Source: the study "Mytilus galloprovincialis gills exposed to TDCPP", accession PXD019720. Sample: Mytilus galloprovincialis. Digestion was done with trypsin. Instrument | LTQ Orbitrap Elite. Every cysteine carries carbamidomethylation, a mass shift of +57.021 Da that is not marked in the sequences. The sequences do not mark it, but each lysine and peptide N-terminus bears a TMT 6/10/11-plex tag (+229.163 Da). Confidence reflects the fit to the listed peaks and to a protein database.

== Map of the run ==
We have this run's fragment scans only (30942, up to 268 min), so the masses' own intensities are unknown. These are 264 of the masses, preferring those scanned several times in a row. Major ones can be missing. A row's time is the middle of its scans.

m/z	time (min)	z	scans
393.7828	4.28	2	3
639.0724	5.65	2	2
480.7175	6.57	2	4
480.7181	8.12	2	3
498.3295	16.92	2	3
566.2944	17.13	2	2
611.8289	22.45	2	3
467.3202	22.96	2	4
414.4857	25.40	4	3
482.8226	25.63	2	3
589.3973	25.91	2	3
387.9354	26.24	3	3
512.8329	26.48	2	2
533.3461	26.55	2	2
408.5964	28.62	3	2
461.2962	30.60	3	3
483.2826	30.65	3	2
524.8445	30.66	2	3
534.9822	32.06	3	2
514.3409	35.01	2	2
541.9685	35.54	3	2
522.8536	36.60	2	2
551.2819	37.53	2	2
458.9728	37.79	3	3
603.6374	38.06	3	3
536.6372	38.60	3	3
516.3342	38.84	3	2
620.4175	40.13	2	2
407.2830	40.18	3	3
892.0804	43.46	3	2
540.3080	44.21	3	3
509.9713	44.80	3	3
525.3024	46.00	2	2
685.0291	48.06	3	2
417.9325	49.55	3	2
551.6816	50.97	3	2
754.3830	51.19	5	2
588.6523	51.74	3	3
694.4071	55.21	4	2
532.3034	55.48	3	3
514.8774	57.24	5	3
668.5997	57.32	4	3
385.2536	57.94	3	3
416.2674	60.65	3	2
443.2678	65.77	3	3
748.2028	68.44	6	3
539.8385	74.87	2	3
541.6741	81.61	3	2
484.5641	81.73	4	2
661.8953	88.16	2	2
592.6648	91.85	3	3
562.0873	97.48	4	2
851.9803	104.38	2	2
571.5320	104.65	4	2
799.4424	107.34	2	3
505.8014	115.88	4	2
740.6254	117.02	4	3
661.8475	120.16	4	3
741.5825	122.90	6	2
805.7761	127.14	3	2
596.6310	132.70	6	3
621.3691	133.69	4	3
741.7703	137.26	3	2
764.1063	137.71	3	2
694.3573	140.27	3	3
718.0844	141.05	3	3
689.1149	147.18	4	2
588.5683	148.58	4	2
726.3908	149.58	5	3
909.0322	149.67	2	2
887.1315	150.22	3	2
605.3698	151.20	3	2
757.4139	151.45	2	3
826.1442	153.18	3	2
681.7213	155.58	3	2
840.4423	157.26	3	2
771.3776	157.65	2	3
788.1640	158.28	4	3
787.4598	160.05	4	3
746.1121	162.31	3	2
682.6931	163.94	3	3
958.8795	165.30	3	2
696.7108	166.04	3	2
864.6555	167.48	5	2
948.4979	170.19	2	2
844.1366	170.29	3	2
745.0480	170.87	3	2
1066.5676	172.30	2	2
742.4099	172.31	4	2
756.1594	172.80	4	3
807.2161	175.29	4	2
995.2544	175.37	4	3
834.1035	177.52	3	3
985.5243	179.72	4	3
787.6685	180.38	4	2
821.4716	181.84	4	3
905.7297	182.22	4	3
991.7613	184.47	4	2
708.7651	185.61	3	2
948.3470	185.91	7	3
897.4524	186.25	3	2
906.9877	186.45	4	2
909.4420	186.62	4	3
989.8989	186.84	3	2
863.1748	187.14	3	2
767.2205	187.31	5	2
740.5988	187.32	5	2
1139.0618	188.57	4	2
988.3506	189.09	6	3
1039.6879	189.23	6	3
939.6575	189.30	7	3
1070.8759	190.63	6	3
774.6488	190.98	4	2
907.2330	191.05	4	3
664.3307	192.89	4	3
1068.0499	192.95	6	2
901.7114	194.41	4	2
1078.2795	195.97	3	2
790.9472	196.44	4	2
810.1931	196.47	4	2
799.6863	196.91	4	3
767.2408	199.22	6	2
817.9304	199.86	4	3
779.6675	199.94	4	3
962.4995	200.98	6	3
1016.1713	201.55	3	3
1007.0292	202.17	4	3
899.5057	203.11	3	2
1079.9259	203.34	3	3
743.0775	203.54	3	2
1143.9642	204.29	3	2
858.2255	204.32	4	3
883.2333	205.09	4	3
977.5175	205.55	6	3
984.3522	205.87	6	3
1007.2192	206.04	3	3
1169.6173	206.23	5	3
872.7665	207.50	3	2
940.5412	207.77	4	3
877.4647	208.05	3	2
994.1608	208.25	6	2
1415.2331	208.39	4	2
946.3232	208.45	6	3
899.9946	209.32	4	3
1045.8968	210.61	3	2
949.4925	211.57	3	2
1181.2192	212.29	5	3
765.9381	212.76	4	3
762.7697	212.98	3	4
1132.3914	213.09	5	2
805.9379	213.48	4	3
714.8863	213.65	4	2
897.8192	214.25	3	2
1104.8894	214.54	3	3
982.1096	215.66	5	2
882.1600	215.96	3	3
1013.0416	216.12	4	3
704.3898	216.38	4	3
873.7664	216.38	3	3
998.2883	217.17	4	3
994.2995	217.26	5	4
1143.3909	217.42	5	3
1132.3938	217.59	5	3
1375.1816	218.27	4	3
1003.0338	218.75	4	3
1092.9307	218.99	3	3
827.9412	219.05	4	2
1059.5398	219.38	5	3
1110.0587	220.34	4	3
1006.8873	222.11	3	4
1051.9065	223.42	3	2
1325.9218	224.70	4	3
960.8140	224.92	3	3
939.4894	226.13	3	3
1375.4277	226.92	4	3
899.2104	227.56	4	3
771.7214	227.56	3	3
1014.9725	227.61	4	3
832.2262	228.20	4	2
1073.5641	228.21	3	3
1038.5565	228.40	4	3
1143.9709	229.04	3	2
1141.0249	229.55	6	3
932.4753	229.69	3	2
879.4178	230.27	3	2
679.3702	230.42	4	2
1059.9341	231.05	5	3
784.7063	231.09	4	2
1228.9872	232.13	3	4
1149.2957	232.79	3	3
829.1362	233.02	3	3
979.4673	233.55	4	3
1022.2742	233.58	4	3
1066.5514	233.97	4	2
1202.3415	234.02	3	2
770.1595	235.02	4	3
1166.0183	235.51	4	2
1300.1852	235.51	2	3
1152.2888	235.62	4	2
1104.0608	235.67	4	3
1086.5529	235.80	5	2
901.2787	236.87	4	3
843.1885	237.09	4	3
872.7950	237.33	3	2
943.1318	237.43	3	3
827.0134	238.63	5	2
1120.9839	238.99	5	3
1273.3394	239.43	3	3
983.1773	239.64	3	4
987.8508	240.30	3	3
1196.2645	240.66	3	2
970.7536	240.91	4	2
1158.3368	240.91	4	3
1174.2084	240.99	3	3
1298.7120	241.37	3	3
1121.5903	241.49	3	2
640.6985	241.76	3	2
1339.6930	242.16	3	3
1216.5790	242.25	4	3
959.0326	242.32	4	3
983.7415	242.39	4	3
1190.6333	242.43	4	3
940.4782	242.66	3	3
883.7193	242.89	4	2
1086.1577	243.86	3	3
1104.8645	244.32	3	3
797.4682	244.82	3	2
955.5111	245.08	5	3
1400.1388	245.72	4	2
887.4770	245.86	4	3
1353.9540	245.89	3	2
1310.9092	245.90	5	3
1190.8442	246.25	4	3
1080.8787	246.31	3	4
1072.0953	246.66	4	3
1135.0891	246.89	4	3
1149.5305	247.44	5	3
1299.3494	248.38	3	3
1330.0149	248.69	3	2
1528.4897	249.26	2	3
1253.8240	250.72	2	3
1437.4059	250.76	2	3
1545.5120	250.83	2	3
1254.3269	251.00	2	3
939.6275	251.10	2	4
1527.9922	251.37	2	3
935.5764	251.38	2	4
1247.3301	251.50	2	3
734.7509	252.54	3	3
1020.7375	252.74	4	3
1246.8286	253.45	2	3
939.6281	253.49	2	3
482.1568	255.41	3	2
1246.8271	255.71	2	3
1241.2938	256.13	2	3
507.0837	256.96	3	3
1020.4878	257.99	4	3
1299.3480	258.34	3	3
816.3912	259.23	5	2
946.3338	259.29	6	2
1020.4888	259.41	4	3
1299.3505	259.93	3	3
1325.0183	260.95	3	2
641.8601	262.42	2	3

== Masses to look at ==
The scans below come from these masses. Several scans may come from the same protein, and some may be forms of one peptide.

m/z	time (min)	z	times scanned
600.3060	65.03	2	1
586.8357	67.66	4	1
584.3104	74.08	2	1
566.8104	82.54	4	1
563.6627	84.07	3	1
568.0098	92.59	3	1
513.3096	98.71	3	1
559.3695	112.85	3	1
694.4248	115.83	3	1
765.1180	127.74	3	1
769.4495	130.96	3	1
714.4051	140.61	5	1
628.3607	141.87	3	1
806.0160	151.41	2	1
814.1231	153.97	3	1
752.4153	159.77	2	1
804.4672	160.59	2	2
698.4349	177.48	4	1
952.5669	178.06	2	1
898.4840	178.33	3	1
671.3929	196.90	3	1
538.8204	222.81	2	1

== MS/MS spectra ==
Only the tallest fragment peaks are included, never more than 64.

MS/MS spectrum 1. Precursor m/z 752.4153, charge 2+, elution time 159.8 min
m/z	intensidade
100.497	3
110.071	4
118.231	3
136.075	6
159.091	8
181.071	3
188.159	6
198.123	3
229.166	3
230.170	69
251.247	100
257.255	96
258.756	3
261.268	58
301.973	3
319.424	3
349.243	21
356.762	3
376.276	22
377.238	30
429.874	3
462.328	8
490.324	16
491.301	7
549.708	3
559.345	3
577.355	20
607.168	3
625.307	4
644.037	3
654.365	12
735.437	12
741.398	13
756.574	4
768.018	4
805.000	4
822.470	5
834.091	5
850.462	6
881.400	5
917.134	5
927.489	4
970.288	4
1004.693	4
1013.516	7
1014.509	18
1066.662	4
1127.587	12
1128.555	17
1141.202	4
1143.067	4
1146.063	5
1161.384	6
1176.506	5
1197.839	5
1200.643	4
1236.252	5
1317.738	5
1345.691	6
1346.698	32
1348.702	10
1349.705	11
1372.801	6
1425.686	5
Ranking: {"FLSWSYDK": "firm"}
Fragment annotation: 136.075 imm(Y); 159.091 imm(W); 230.170 whole tag; 349.243 a1; 376.276 y1; 377.238 b1; 462.328 a2; 490.324 b2; 491.301 y2; 559.345 b3-H2O; 577.355 b3; 654.365 y3; 741.398 y4; 822.470 a5; 850.462 b5; 1014.509 y6; 1127.587 y7; 1128.555 b7

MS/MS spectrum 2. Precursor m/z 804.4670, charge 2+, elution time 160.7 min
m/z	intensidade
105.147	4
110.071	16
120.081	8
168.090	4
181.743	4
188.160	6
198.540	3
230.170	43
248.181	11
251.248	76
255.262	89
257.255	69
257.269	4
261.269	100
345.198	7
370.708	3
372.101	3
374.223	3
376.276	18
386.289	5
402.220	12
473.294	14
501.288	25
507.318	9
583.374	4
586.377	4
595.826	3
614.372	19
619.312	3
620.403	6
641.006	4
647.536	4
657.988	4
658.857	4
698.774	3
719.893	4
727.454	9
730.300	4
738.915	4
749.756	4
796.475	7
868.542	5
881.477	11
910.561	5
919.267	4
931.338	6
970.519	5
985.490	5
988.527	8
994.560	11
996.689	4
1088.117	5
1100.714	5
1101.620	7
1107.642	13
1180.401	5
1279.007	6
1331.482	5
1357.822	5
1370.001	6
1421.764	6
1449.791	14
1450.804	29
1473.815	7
Ranking: {"DGVILCTLMK": "firm"}
Fragment annotation: 230.170 whole tag; 345.198 b1; 374.223 a2; 376.276 y1; 402.220 b2; 473.294 a3; 501.288 b3; 507.318 y2; 586.377 a4; 614.372 b4; 620.403 y3; 727.454 b5; 881.477 y5; 970.519 b7-H2O; 988.527 b7; 994.560 y6; 1101.620 b8; 1107.642 y7

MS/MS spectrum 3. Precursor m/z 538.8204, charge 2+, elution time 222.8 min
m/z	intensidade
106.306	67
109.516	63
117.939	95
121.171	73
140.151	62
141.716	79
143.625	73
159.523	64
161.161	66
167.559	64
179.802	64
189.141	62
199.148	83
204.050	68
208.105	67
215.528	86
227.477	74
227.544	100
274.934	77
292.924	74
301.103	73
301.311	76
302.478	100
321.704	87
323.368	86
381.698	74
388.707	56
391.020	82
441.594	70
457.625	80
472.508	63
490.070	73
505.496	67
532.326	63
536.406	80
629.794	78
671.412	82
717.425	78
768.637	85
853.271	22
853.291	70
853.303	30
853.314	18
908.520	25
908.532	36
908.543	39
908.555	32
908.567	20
Ranking: no reliable match

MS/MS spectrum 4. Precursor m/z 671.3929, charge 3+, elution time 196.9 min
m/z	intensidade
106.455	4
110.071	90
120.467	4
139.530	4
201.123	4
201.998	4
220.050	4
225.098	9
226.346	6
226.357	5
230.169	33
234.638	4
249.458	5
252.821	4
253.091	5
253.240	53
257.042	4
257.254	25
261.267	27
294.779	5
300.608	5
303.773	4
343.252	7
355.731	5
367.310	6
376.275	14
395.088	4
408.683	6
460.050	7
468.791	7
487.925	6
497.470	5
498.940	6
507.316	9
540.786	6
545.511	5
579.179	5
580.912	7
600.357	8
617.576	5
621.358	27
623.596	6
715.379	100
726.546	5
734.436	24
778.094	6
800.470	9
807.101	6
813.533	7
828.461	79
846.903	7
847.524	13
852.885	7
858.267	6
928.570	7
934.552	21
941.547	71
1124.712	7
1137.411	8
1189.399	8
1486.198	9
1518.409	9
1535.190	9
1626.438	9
Ranking: {"IQEDILHSLLNMK": "firm"}
Fragment annotation: 110.071 imm(H); 201.123 int SL; 225.098 int HS; 230.169 whole tag; 343.252 b1; 376.275 y1; 507.316 y2; 600.357 b3; 621.358 y3; 715.379 b4; 734.436 y4; 800.470 a5; 828.461 b5; 847.524 y5; 934.552 y6; 941.547 b6

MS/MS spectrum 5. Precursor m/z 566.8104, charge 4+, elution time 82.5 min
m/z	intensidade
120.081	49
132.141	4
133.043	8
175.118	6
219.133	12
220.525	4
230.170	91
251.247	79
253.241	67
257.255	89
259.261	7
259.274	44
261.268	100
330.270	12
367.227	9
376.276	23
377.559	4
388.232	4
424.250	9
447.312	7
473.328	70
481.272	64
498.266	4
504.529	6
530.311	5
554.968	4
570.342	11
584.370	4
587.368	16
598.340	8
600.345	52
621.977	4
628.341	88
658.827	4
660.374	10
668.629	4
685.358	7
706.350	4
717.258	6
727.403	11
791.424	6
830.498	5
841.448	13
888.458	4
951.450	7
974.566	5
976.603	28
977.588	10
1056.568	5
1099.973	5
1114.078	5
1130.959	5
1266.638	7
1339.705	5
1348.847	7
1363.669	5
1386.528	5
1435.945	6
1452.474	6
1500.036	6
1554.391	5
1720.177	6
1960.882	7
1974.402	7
Ranking: {"HGGFVNCGDKFNPK": "firm"}
Fragment annotation: 120.081 imm(F); 133.043 imm(C(cam)); 230.170 whole tag; 367.227 b1; 376.276 y1; 424.250 b2; 473.328 y2; 481.272 b3; 530.311 int GDK; 570.342 y3-NH3; 587.368 y3; 600.345 a4; 628.341 b4; 727.403 b5; 841.448 b6

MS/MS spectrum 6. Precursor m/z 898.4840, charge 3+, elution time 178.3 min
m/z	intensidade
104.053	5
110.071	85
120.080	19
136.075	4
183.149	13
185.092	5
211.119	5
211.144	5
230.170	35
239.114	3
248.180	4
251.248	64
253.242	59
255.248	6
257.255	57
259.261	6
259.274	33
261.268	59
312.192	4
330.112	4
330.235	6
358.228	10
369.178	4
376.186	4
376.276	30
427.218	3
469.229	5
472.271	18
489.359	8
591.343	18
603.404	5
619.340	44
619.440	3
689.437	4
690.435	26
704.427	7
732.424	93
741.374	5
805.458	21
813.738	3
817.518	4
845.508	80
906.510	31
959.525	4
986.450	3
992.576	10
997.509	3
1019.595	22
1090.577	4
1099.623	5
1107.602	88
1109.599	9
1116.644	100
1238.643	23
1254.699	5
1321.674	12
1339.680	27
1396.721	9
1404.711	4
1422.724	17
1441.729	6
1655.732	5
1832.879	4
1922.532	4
Ranking: {"QNFLLFDMTTHPLTDSNIK": "firm"}
Fragment annotation: 104.053 imm(M); 110.071 imm(H); 120.080 imm(F); 183.149 int PL-CO; 211.119 int TH-CO; 211.144 int PL; 230.170 whole tag; 239.114 int TH; 312.192 int PLT; 330.235 a1; 358.228 b1; 376.186 int LFD; 376.276 y1; 427.218 int PLTD; 472.271 b2; 489.359 y2; 591.343 a3; 603.404 y3; 619.340 b3; 690.435 y4; 704.427 a4; 732.424 b4; 805.458 y5; 817.518 a5; 845.508 b5; 906.510 y6; 992.576 b6; 1019.595 y7; 1090.577 b7-NH3; 1099.623 y8-NH3; 1107.602 b7; 1116.644 y8; 1238.643 b8; 1321.674 b9-H2O; 1339.680 b9; 1422.724 b10-H2O

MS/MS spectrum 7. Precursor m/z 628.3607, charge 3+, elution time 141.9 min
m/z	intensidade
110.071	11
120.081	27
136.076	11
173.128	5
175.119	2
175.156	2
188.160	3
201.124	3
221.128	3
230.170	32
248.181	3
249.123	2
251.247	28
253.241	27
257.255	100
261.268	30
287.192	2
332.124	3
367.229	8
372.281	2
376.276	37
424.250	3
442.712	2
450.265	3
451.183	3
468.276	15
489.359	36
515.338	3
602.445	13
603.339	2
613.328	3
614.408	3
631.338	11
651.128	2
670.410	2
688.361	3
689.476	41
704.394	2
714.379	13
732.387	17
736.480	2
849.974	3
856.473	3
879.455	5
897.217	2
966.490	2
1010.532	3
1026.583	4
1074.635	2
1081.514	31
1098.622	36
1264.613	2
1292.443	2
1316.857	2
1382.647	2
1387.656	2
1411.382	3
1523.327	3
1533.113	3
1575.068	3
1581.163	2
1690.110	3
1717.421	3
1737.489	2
Ranking: {"HTYTFSDISLLK": "firm"}
Fragment annotation: 110.071 imm(H); 120.081 imm(F); 136.076 imm(Y); 173.128 int IS-CO; 201.124 int IS; 221.128 int TF-CO; 230.170 whole tag; 249.123 int TF; 367.229 b1; 376.276 y1; 450.265 b2-H2O; 451.183 int TFSD; 468.276 b2; 489.359 y2; 602.445 y3; 603.339 a3; 613.328 b3-H2O; 631.338 b3; 689.476 y4; 704.394 a4; 714.379 b4-H2O; 732.387 b4; 879.455 b5; 966.490 b6; 1081.514 b7

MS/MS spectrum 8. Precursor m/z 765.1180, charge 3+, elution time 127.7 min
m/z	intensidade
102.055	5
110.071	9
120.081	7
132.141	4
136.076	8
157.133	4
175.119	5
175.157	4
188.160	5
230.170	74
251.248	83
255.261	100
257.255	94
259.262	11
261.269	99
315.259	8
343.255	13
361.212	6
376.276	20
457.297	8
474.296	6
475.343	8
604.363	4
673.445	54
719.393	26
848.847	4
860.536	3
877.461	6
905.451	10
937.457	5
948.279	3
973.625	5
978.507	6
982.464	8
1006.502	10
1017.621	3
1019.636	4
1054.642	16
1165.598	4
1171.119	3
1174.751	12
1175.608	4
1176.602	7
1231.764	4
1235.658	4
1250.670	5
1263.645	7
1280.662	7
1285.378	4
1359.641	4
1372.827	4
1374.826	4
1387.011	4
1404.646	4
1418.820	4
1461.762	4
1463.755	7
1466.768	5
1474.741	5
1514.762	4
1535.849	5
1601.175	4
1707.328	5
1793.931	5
Ranking: {"LNFN[Deamidated]GETIGSKPTVK": "firm"}
Fragment annotation: 102.055 imm(E); 120.081 imm(F); 230.170 whole tag; 315.259 a1; 343.255 b1; 376.276 y1; 457.297 b2; 475.343 y2; 604.363 b3; 673.445 y4; 719.393 b4; 877.461 a6; 905.451 b6; 978.507 a7; 1006.502 b7; 1174.751 y7; 1176.602 b9; 1263.645 b10

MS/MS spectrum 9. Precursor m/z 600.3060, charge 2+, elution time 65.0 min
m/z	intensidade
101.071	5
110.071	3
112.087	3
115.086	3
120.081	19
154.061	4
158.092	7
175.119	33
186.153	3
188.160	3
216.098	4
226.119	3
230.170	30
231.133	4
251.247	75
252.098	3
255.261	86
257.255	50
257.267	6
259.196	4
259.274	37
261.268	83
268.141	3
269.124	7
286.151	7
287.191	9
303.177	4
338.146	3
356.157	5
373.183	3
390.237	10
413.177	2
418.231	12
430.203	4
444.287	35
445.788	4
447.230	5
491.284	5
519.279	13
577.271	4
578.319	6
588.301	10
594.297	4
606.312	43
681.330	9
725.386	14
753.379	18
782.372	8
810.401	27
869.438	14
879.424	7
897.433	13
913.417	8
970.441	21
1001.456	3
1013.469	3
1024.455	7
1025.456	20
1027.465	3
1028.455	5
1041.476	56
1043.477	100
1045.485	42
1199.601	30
Ranking: {"GMTSFGSQR": "firm"}
Fragment annotation: 101.071 imm(Q); 112.087 imm(R-NH3); 120.081 imm(F); 158.092 y1-NH3; 175.119 y1; 230.170 whole tag; 259.196 a1; 286.151 y2-NH3; 287.191 b1; 303.177 y2; 373.183 y3-NH3; 390.237 a2; 418.231 b2; 430.203 y4-NH3; 447.230 y4; 491.284 a3; 519.279 b3; 577.271 y5-NH3; 578.319 a4; 588.301 b4-H2O; 594.297 y5; 606.312 b4; 681.330 y6; 725.386 a5; 753.379 b5; 782.372 y7; 810.401 b6; 869.438 a7; 879.424 b7-H2O; 897.433 b7; 913.417 y8; 1199.601 precursor

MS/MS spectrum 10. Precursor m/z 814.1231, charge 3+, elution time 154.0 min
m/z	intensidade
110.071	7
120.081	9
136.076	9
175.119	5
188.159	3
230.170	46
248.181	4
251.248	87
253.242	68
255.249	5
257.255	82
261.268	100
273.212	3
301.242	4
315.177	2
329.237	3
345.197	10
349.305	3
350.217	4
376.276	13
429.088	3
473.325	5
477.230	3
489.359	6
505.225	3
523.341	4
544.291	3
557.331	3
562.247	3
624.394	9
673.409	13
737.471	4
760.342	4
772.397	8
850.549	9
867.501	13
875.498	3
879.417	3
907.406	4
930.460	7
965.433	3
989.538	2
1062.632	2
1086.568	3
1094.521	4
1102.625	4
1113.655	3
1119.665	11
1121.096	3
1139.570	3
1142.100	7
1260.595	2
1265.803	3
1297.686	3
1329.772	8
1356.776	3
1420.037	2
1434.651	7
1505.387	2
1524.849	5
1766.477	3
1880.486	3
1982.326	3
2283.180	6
Ranking: {"DCGPTFGKGPDLLTFK": "good"}
Fragment annotation: 120.081 imm(F); 230.170 whole tag; 345.197 b1; 376.276 y1; 477.230 a2; 505.225 b2; 523.341 y2; 562.247 b3; 624.394 y3; 737.471 y4; 760.342 b5; 850.549 y5; 879.417 a6; 907.406 b6; 1062.632 y7; 1102.625 y8-NH3; 1119.665 y8

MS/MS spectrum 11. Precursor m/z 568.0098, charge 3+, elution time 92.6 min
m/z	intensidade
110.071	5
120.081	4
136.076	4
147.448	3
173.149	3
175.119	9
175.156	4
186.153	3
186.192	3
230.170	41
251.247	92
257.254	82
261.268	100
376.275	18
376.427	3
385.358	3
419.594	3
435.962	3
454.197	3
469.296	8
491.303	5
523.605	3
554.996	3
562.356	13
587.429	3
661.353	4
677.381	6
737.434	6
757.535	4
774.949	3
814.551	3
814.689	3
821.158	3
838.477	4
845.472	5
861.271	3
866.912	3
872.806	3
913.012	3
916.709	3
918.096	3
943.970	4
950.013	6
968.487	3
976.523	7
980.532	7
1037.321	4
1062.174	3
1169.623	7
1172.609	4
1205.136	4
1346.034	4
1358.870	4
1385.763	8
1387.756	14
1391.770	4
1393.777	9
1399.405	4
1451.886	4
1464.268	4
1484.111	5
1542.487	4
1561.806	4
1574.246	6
Ranking: {"NKYTFVDK": "good"}
Fragment annotation: 120.081 imm(F); 136.076 imm(Y); 230.170 whole tag; 376.275 y1; 491.303 y2; 737.434 y4; 838.477 y5

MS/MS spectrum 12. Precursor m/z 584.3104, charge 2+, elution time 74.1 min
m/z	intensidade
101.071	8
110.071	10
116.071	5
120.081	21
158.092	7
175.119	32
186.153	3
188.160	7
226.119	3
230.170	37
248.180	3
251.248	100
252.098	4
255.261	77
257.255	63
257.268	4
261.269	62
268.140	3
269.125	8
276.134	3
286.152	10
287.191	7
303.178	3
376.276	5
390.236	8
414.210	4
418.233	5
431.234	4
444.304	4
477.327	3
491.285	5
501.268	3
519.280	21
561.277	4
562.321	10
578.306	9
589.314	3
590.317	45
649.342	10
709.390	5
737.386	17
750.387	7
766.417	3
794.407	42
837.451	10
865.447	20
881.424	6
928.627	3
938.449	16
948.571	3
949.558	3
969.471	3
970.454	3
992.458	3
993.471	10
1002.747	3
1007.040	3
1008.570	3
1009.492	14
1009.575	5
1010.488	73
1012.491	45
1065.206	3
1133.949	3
Ranking: {"GMTAFGAQR": "firm"}
Fragment annotation: 101.071 imm(Q); 120.081 imm(F); 158.092 y1-NH3; 175.119 y1; 230.170 whole tag; 276.134 int AFG; 286.152 y2-NH3; 287.191 b1; 303.178 y2; 390.236 a2; 414.210 y4-NH3; 418.233 b2; 431.234 y4; 491.285 a3; 501.268 b3-H2O; 519.280 b3; 561.277 y5-NH3; 562.321 a4; 578.306 y5; 590.317 b4; 649.342 y6; 709.390 a5; 737.386 b5; 750.387 y7; 766.417 a6; 794.407 b6; 837.451 a7; 865.447 b7; 881.424 y8

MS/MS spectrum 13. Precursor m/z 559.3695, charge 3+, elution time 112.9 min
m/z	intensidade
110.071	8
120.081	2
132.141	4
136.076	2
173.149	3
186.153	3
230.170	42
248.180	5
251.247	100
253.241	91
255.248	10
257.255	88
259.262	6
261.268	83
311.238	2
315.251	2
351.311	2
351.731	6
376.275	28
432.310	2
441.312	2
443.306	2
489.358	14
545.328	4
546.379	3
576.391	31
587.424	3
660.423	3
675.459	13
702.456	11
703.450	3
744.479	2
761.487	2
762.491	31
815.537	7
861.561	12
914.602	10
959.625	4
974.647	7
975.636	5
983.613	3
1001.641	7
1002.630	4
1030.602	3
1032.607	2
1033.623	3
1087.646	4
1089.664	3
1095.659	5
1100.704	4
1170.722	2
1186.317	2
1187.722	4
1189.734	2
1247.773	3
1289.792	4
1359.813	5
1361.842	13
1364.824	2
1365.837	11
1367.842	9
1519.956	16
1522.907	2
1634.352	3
Ranking: {"KDIVSVSLK": "firm"}
Fragment annotation: 230.170 whole tag; 351.731 b2++; 376.275 y1; 489.358 y2; 576.391 y3; 587.424 b1; 675.459 y4; 702.456 b2; 744.479 y5-H2O; 762.491 y5; 815.537 b3; 861.561 y6; 914.602 b4; 974.647 y7; 1001.641 b5; 1089.664 y8; 1100.704 b6; 1170.722 b7-NH3

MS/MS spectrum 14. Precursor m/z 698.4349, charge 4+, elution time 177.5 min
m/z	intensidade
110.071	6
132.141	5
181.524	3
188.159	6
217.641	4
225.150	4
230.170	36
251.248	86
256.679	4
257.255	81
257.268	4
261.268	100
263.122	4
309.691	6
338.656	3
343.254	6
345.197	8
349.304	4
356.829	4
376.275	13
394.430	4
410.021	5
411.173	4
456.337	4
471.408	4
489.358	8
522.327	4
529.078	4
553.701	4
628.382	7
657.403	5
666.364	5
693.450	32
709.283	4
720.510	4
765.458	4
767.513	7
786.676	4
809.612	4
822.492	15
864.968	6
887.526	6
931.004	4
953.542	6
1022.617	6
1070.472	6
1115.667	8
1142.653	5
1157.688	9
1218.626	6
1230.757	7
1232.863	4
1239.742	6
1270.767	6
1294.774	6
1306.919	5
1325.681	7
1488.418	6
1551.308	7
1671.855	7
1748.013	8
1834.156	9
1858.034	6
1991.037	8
Ranking: {"DLKLDNLLLDKEGFLK": "good"}
Fragment annotation: 230.170 whole tag; 345.197 b1; 376.275 y1; 489.358 y2; 522.327 b5++; 693.450 y4; 822.492 y5; 1157.688 b6; 1270.767 b7; 1294.774 y7

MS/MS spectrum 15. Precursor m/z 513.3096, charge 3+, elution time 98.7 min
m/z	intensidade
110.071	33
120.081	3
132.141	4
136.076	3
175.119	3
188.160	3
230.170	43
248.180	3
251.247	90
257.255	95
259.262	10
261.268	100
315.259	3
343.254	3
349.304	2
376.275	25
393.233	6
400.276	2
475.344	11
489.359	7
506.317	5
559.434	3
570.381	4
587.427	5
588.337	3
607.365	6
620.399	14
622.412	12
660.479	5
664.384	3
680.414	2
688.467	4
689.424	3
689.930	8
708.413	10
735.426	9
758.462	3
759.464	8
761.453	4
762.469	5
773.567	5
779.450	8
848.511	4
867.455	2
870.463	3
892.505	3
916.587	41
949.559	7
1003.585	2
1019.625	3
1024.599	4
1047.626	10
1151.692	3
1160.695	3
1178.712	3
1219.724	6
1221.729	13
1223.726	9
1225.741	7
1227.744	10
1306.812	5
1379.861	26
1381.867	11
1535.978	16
Ranking: {"YITTAHFVK": "firm"}
Fragment annotation: 110.071 imm(H); 120.081 imm(F); 136.076 imm(Y); 230.170 whole tag; 376.275 y1; 393.233 b1; 475.344 y2; 506.317 b2; 607.365 b3; 622.412 y3; 680.414 a4; 708.413 b4; 759.464 y4; 779.450 b5

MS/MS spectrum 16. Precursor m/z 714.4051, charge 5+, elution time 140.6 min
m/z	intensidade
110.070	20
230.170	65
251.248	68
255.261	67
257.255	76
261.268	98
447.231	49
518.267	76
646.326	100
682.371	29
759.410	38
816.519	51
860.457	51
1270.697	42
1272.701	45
Ranking: {"HISDIKVEDLDKEGNTLLTLQAGTNR": "tentative"}
Fragment annotation: 110.070 imm(H); 230.170 whole tag; 447.231 y4; 518.267 y5; 646.326 y6; 682.371 b4; 759.410 y7; 860.457 y8

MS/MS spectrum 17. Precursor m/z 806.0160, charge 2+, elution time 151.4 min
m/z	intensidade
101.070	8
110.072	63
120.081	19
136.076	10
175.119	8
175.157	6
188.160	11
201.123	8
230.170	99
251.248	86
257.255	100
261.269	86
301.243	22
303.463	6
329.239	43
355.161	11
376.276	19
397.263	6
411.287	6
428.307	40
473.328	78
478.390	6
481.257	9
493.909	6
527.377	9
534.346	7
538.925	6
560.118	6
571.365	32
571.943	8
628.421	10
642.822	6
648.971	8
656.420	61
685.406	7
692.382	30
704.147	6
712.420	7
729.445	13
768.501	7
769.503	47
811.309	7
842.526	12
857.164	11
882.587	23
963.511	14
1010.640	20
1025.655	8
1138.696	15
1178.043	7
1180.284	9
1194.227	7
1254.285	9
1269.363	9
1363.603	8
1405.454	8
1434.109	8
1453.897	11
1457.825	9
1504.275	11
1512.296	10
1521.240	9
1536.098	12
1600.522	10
Ranking: {"VVVELLQQPK": "firm"}
Fragment annotation: 101.070 imm(Q); 230.170 whole tag; 301.243 a1; 329.239 b1; 376.276 y1; 428.307 b2; 473.328 y2; 527.377 b3; 628.421 a4; 656.420 b4; 712.420 y4-NH3; 729.445 y4; 769.503 b5; 842.526 y5; 882.587 b6; 1010.640 b7; 1138.696 b8

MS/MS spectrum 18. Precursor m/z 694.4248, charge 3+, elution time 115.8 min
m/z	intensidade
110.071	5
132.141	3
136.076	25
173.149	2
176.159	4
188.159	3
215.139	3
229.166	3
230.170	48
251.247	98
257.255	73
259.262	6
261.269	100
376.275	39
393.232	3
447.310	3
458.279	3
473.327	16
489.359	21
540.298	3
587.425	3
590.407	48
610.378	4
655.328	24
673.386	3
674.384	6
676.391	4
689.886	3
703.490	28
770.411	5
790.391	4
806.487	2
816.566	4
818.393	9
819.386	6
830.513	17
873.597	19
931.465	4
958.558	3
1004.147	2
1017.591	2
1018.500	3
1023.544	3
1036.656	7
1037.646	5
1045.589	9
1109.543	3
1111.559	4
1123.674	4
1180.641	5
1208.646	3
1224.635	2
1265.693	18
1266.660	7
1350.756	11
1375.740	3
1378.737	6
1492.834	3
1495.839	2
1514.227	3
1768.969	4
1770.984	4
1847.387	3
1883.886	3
Ranking: {"KQDQSYGLITIK": "firm"}
Fragment annotation: 136.076 imm(Y); 230.170 whole tag; 376.275 y1; 489.359 y2; 587.425 b1; 590.407 y3; 689.886 b8++; 703.490 y4; 816.566 y5; 830.513 b3; 873.597 y6; 958.558 b4; 1036.656 y7; 1045.589 b5; 1123.674 y8; 1208.646 b6; 1265.693 b7

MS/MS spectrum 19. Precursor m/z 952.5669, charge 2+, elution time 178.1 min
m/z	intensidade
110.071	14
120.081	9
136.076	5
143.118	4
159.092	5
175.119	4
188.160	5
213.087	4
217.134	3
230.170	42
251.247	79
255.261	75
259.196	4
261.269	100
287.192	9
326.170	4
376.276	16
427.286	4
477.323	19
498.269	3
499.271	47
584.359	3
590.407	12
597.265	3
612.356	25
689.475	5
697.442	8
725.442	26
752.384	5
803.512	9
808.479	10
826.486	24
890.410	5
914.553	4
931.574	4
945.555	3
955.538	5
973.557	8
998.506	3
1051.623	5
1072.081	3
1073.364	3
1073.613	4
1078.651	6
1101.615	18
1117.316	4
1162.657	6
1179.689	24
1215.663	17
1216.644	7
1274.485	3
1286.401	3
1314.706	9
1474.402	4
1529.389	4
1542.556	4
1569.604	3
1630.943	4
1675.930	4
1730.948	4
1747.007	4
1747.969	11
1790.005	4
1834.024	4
Ranking: {"GPDLLTFQNVITK": "firm"}
Fragment annotation: 120.081 imm(F); 213.087 int PD; 230.170 whole tag; 259.196 a1; 287.192 b1; 326.170 int PDL; 376.276 y1; 477.323 y2; 499.271 b3; 584.359 a4; 590.407 y3; 612.356 b4; 689.475 y4; 697.442 a5; 725.442 b5; 803.512 y5; 808.479 b6-H2O; 826.486 b6; 914.553 y6-NH3; 931.574 y6; 945.555 a7; 955.538 b7-H2O; 973.557 b7; 1073.613 a8; 1078.651 y7; 1101.615 b8; 1162.657 y8-NH3; 1179.689 y8; 1215.663 b9

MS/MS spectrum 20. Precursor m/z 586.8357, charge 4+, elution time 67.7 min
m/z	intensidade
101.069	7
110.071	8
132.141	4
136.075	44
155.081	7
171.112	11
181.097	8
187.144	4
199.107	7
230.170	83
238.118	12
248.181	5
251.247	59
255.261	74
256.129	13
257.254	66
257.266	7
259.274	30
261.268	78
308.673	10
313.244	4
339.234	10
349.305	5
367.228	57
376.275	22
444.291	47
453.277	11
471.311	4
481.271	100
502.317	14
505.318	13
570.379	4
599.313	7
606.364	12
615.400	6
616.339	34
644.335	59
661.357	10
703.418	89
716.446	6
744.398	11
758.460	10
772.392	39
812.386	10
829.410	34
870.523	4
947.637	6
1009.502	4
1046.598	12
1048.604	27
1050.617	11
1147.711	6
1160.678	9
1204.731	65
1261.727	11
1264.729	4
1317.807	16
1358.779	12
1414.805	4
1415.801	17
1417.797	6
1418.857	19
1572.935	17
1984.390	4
Ranking: {"HNYQGPTIGSKPTEK": "firm"}
Fragment annotation: 101.069 imm(Q); 110.071 imm(H); 136.075 imm(Y); 155.081 int GP; 171.112 int IG; 181.097 int PT-H2O; 199.107 int PT; 230.170 whole tag; 238.118 int GPT-H2O; 256.129 int GPT; 339.234 a1; 367.228 b1; 376.275 y1; 453.277 a2; 481.271 b2; 502.317 int GSK; 505.318 y2; 599.313 b9++; 606.364 y3; 615.400 int IGSK; 616.339 a3; 644.335 b3; 703.418 y4; 744.398 a4; 758.460 y10++; 772.392 b4; 812.386 b5-NH3; 829.410 b5; 1009.502 b7-H2O; 1147.711 y6; 1204.731 y7; 1317.807 y8; 1418.857 y9; 1572.935 y11

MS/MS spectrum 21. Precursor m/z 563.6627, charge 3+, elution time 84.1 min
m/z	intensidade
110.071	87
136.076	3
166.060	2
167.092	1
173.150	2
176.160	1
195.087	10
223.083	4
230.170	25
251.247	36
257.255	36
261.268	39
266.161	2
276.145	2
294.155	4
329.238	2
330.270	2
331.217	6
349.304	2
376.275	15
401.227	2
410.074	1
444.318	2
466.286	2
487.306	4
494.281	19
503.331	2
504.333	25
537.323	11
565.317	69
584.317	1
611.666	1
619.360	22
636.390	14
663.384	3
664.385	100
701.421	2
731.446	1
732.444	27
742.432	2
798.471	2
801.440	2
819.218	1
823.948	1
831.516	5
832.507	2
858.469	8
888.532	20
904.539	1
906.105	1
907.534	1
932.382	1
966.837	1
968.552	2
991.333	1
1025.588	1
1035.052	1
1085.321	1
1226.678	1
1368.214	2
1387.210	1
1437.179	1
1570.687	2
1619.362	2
Ranking: {"TYAVHGVIDQK": "firm"}
Fragment annotation: 110.071 imm(H); 136.076 imm(Y); 167.092 int HG-CO; 195.087 int HG; 230.170 whole tag; 294.155 int VHG; 331.217 b1; 376.275 y1; 401.227 b5++; 466.286 a2; 487.306 y2-NH3; 494.281 b2; 504.333 y2; 537.323 a3; 565.317 b3; 584.317 b9-H2O++; 619.360 y3; 636.390 a4; 664.385 b4; 732.444 y4; 801.440 b5; 831.516 y5; 858.469 b6; 888.532 y6; 1025.588 y7

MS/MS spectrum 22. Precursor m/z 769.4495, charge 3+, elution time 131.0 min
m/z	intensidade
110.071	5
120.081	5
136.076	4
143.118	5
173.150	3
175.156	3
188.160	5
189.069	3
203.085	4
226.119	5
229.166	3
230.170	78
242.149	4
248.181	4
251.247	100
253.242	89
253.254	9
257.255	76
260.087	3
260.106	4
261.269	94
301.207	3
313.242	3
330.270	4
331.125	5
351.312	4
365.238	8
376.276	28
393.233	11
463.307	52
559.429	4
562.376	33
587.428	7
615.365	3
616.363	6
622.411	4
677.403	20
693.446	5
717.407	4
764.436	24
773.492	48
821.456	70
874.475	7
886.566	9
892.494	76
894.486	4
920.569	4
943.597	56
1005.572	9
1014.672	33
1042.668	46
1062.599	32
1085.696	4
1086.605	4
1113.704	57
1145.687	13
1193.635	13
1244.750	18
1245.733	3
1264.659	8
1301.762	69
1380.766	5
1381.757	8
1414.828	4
Ranking: {"VDKVAICLGTNDVSK": "tentative", "VDKVAICGLTNDVSK": "speculative"}
Fragment annotation, assuming the first: 230.170 whole tag; 331.125 int TND; 376.276 y1; 463.307 y2; 562.376 y3; 677.403 y4; 874.475 y6-H2O; 892.494 y6; 1062.599 y8; 1244.750 b7

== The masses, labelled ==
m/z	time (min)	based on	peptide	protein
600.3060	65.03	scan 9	GMTSFGSQR	Transgelin (A0A8B6E9J1)
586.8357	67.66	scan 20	HNYQGPTIGSKPTEK	Transgelin (A0A8B6E9J1)
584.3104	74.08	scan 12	GMTAFGAQR	Transgelin (A0A8B6E9J1)
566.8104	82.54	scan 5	HGGFVNCGDKFNPK	alpha-L-fucosidase (A0A8B6EZJ5)
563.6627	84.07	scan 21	TYAVHGVIDQK	SH3 domain-containing protein (A0A8B6HA24)
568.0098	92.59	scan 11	NKYTFVDK	TLDc domain-containing protein (A0A8B6D4H3)
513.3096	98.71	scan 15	YITTAHFVK	SH3 domain-containing protein (A0A8B6HA24)
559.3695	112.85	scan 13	KDIVSVSLK	Uncharacterized protein (A0A8B6HIW0)
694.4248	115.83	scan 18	KQDQSYGLITIK	SH3 domain-containing protein (A0A8B6HA24)
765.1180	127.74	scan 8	LNFN[Deamidated]GETIGSKPTVK	Transgelin (A0A8B6E9J1)
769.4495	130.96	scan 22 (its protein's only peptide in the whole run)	VDKVAICLGTNDVSK (uncertain)	CCHC-type domain-containing protein (A0A8B6G2P3), if the peptide is right (rests on one peptide)
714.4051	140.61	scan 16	HISDIKVEDLDKEGNTLLTLQAGTNR (uncertain)	Transgelin (A0A8B6E9J1), if the peptide is right
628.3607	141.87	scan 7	HTYTFSDISLLK	Uncharacterized protein (A0A8B6HIW0)
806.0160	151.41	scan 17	VVVELLQQPK	SH3 domain-containing protein (A0A8B6HA24)
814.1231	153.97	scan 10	DCGPTFGKGPDLLTFK	TLDc domain-containing protein (A0A8B6D4H3)
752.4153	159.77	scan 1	FLSWSYDK	Ig-like domain-containing protein (A0A8B6EIJ7)
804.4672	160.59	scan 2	DGVILCTLMK	Transgelin (A0A8B6E9J1)
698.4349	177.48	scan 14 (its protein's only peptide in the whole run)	DLKLDNLLLDKEGFLK	protein kinase C (A0A8B6GV44) (rests on one peptide)
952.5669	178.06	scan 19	GPDLLTFQNVITK	a variant or close relative of TLDc domain-containing protein (A0A8B6D4H3)
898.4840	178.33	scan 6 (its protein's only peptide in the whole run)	QNFLLFDMTTHPLTDSNIK	Golgi phosphoprotein 3 (A0A8B6F603) (rests on one peptide)
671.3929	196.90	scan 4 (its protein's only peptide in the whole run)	IQEDILHSLLNMK	SUEL-type lectin domain-containing protein (A0A8B6FCB4) (rests on one peptide)
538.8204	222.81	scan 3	no label	-

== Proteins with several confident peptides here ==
- Scans 2, 8, 9, 12 and 20: 5 peptides of Transgelin (MGAL_10B011673, A0A8B6E9J1). These scans cover residues 55-64, 145-159, 349-357, 404-418 and 568-576 of its 614 residues. Scan 16 may belong here too.
- Scans 7 and 13: 2 peptides of Uncharacterized protein (MGAL_10B077567, A0A8B6HIW0). These scans cover residues 514-522 and 536-547 of its 599 residues.
- Scans 10, 11 and 19: 3 peptides of TLDc domain-containing protein (MGAL_10B090142, A0A8B6D4H3) or of its close relatives.
- Scans 15, 17, 18 and 21: 4 peptides of SH3 domain-containing protein (MGAL_10B073607, A0A8B6HA24). These scans cover residues 517-526, 539-547, 724-735 and 814-824 of its 916 residues.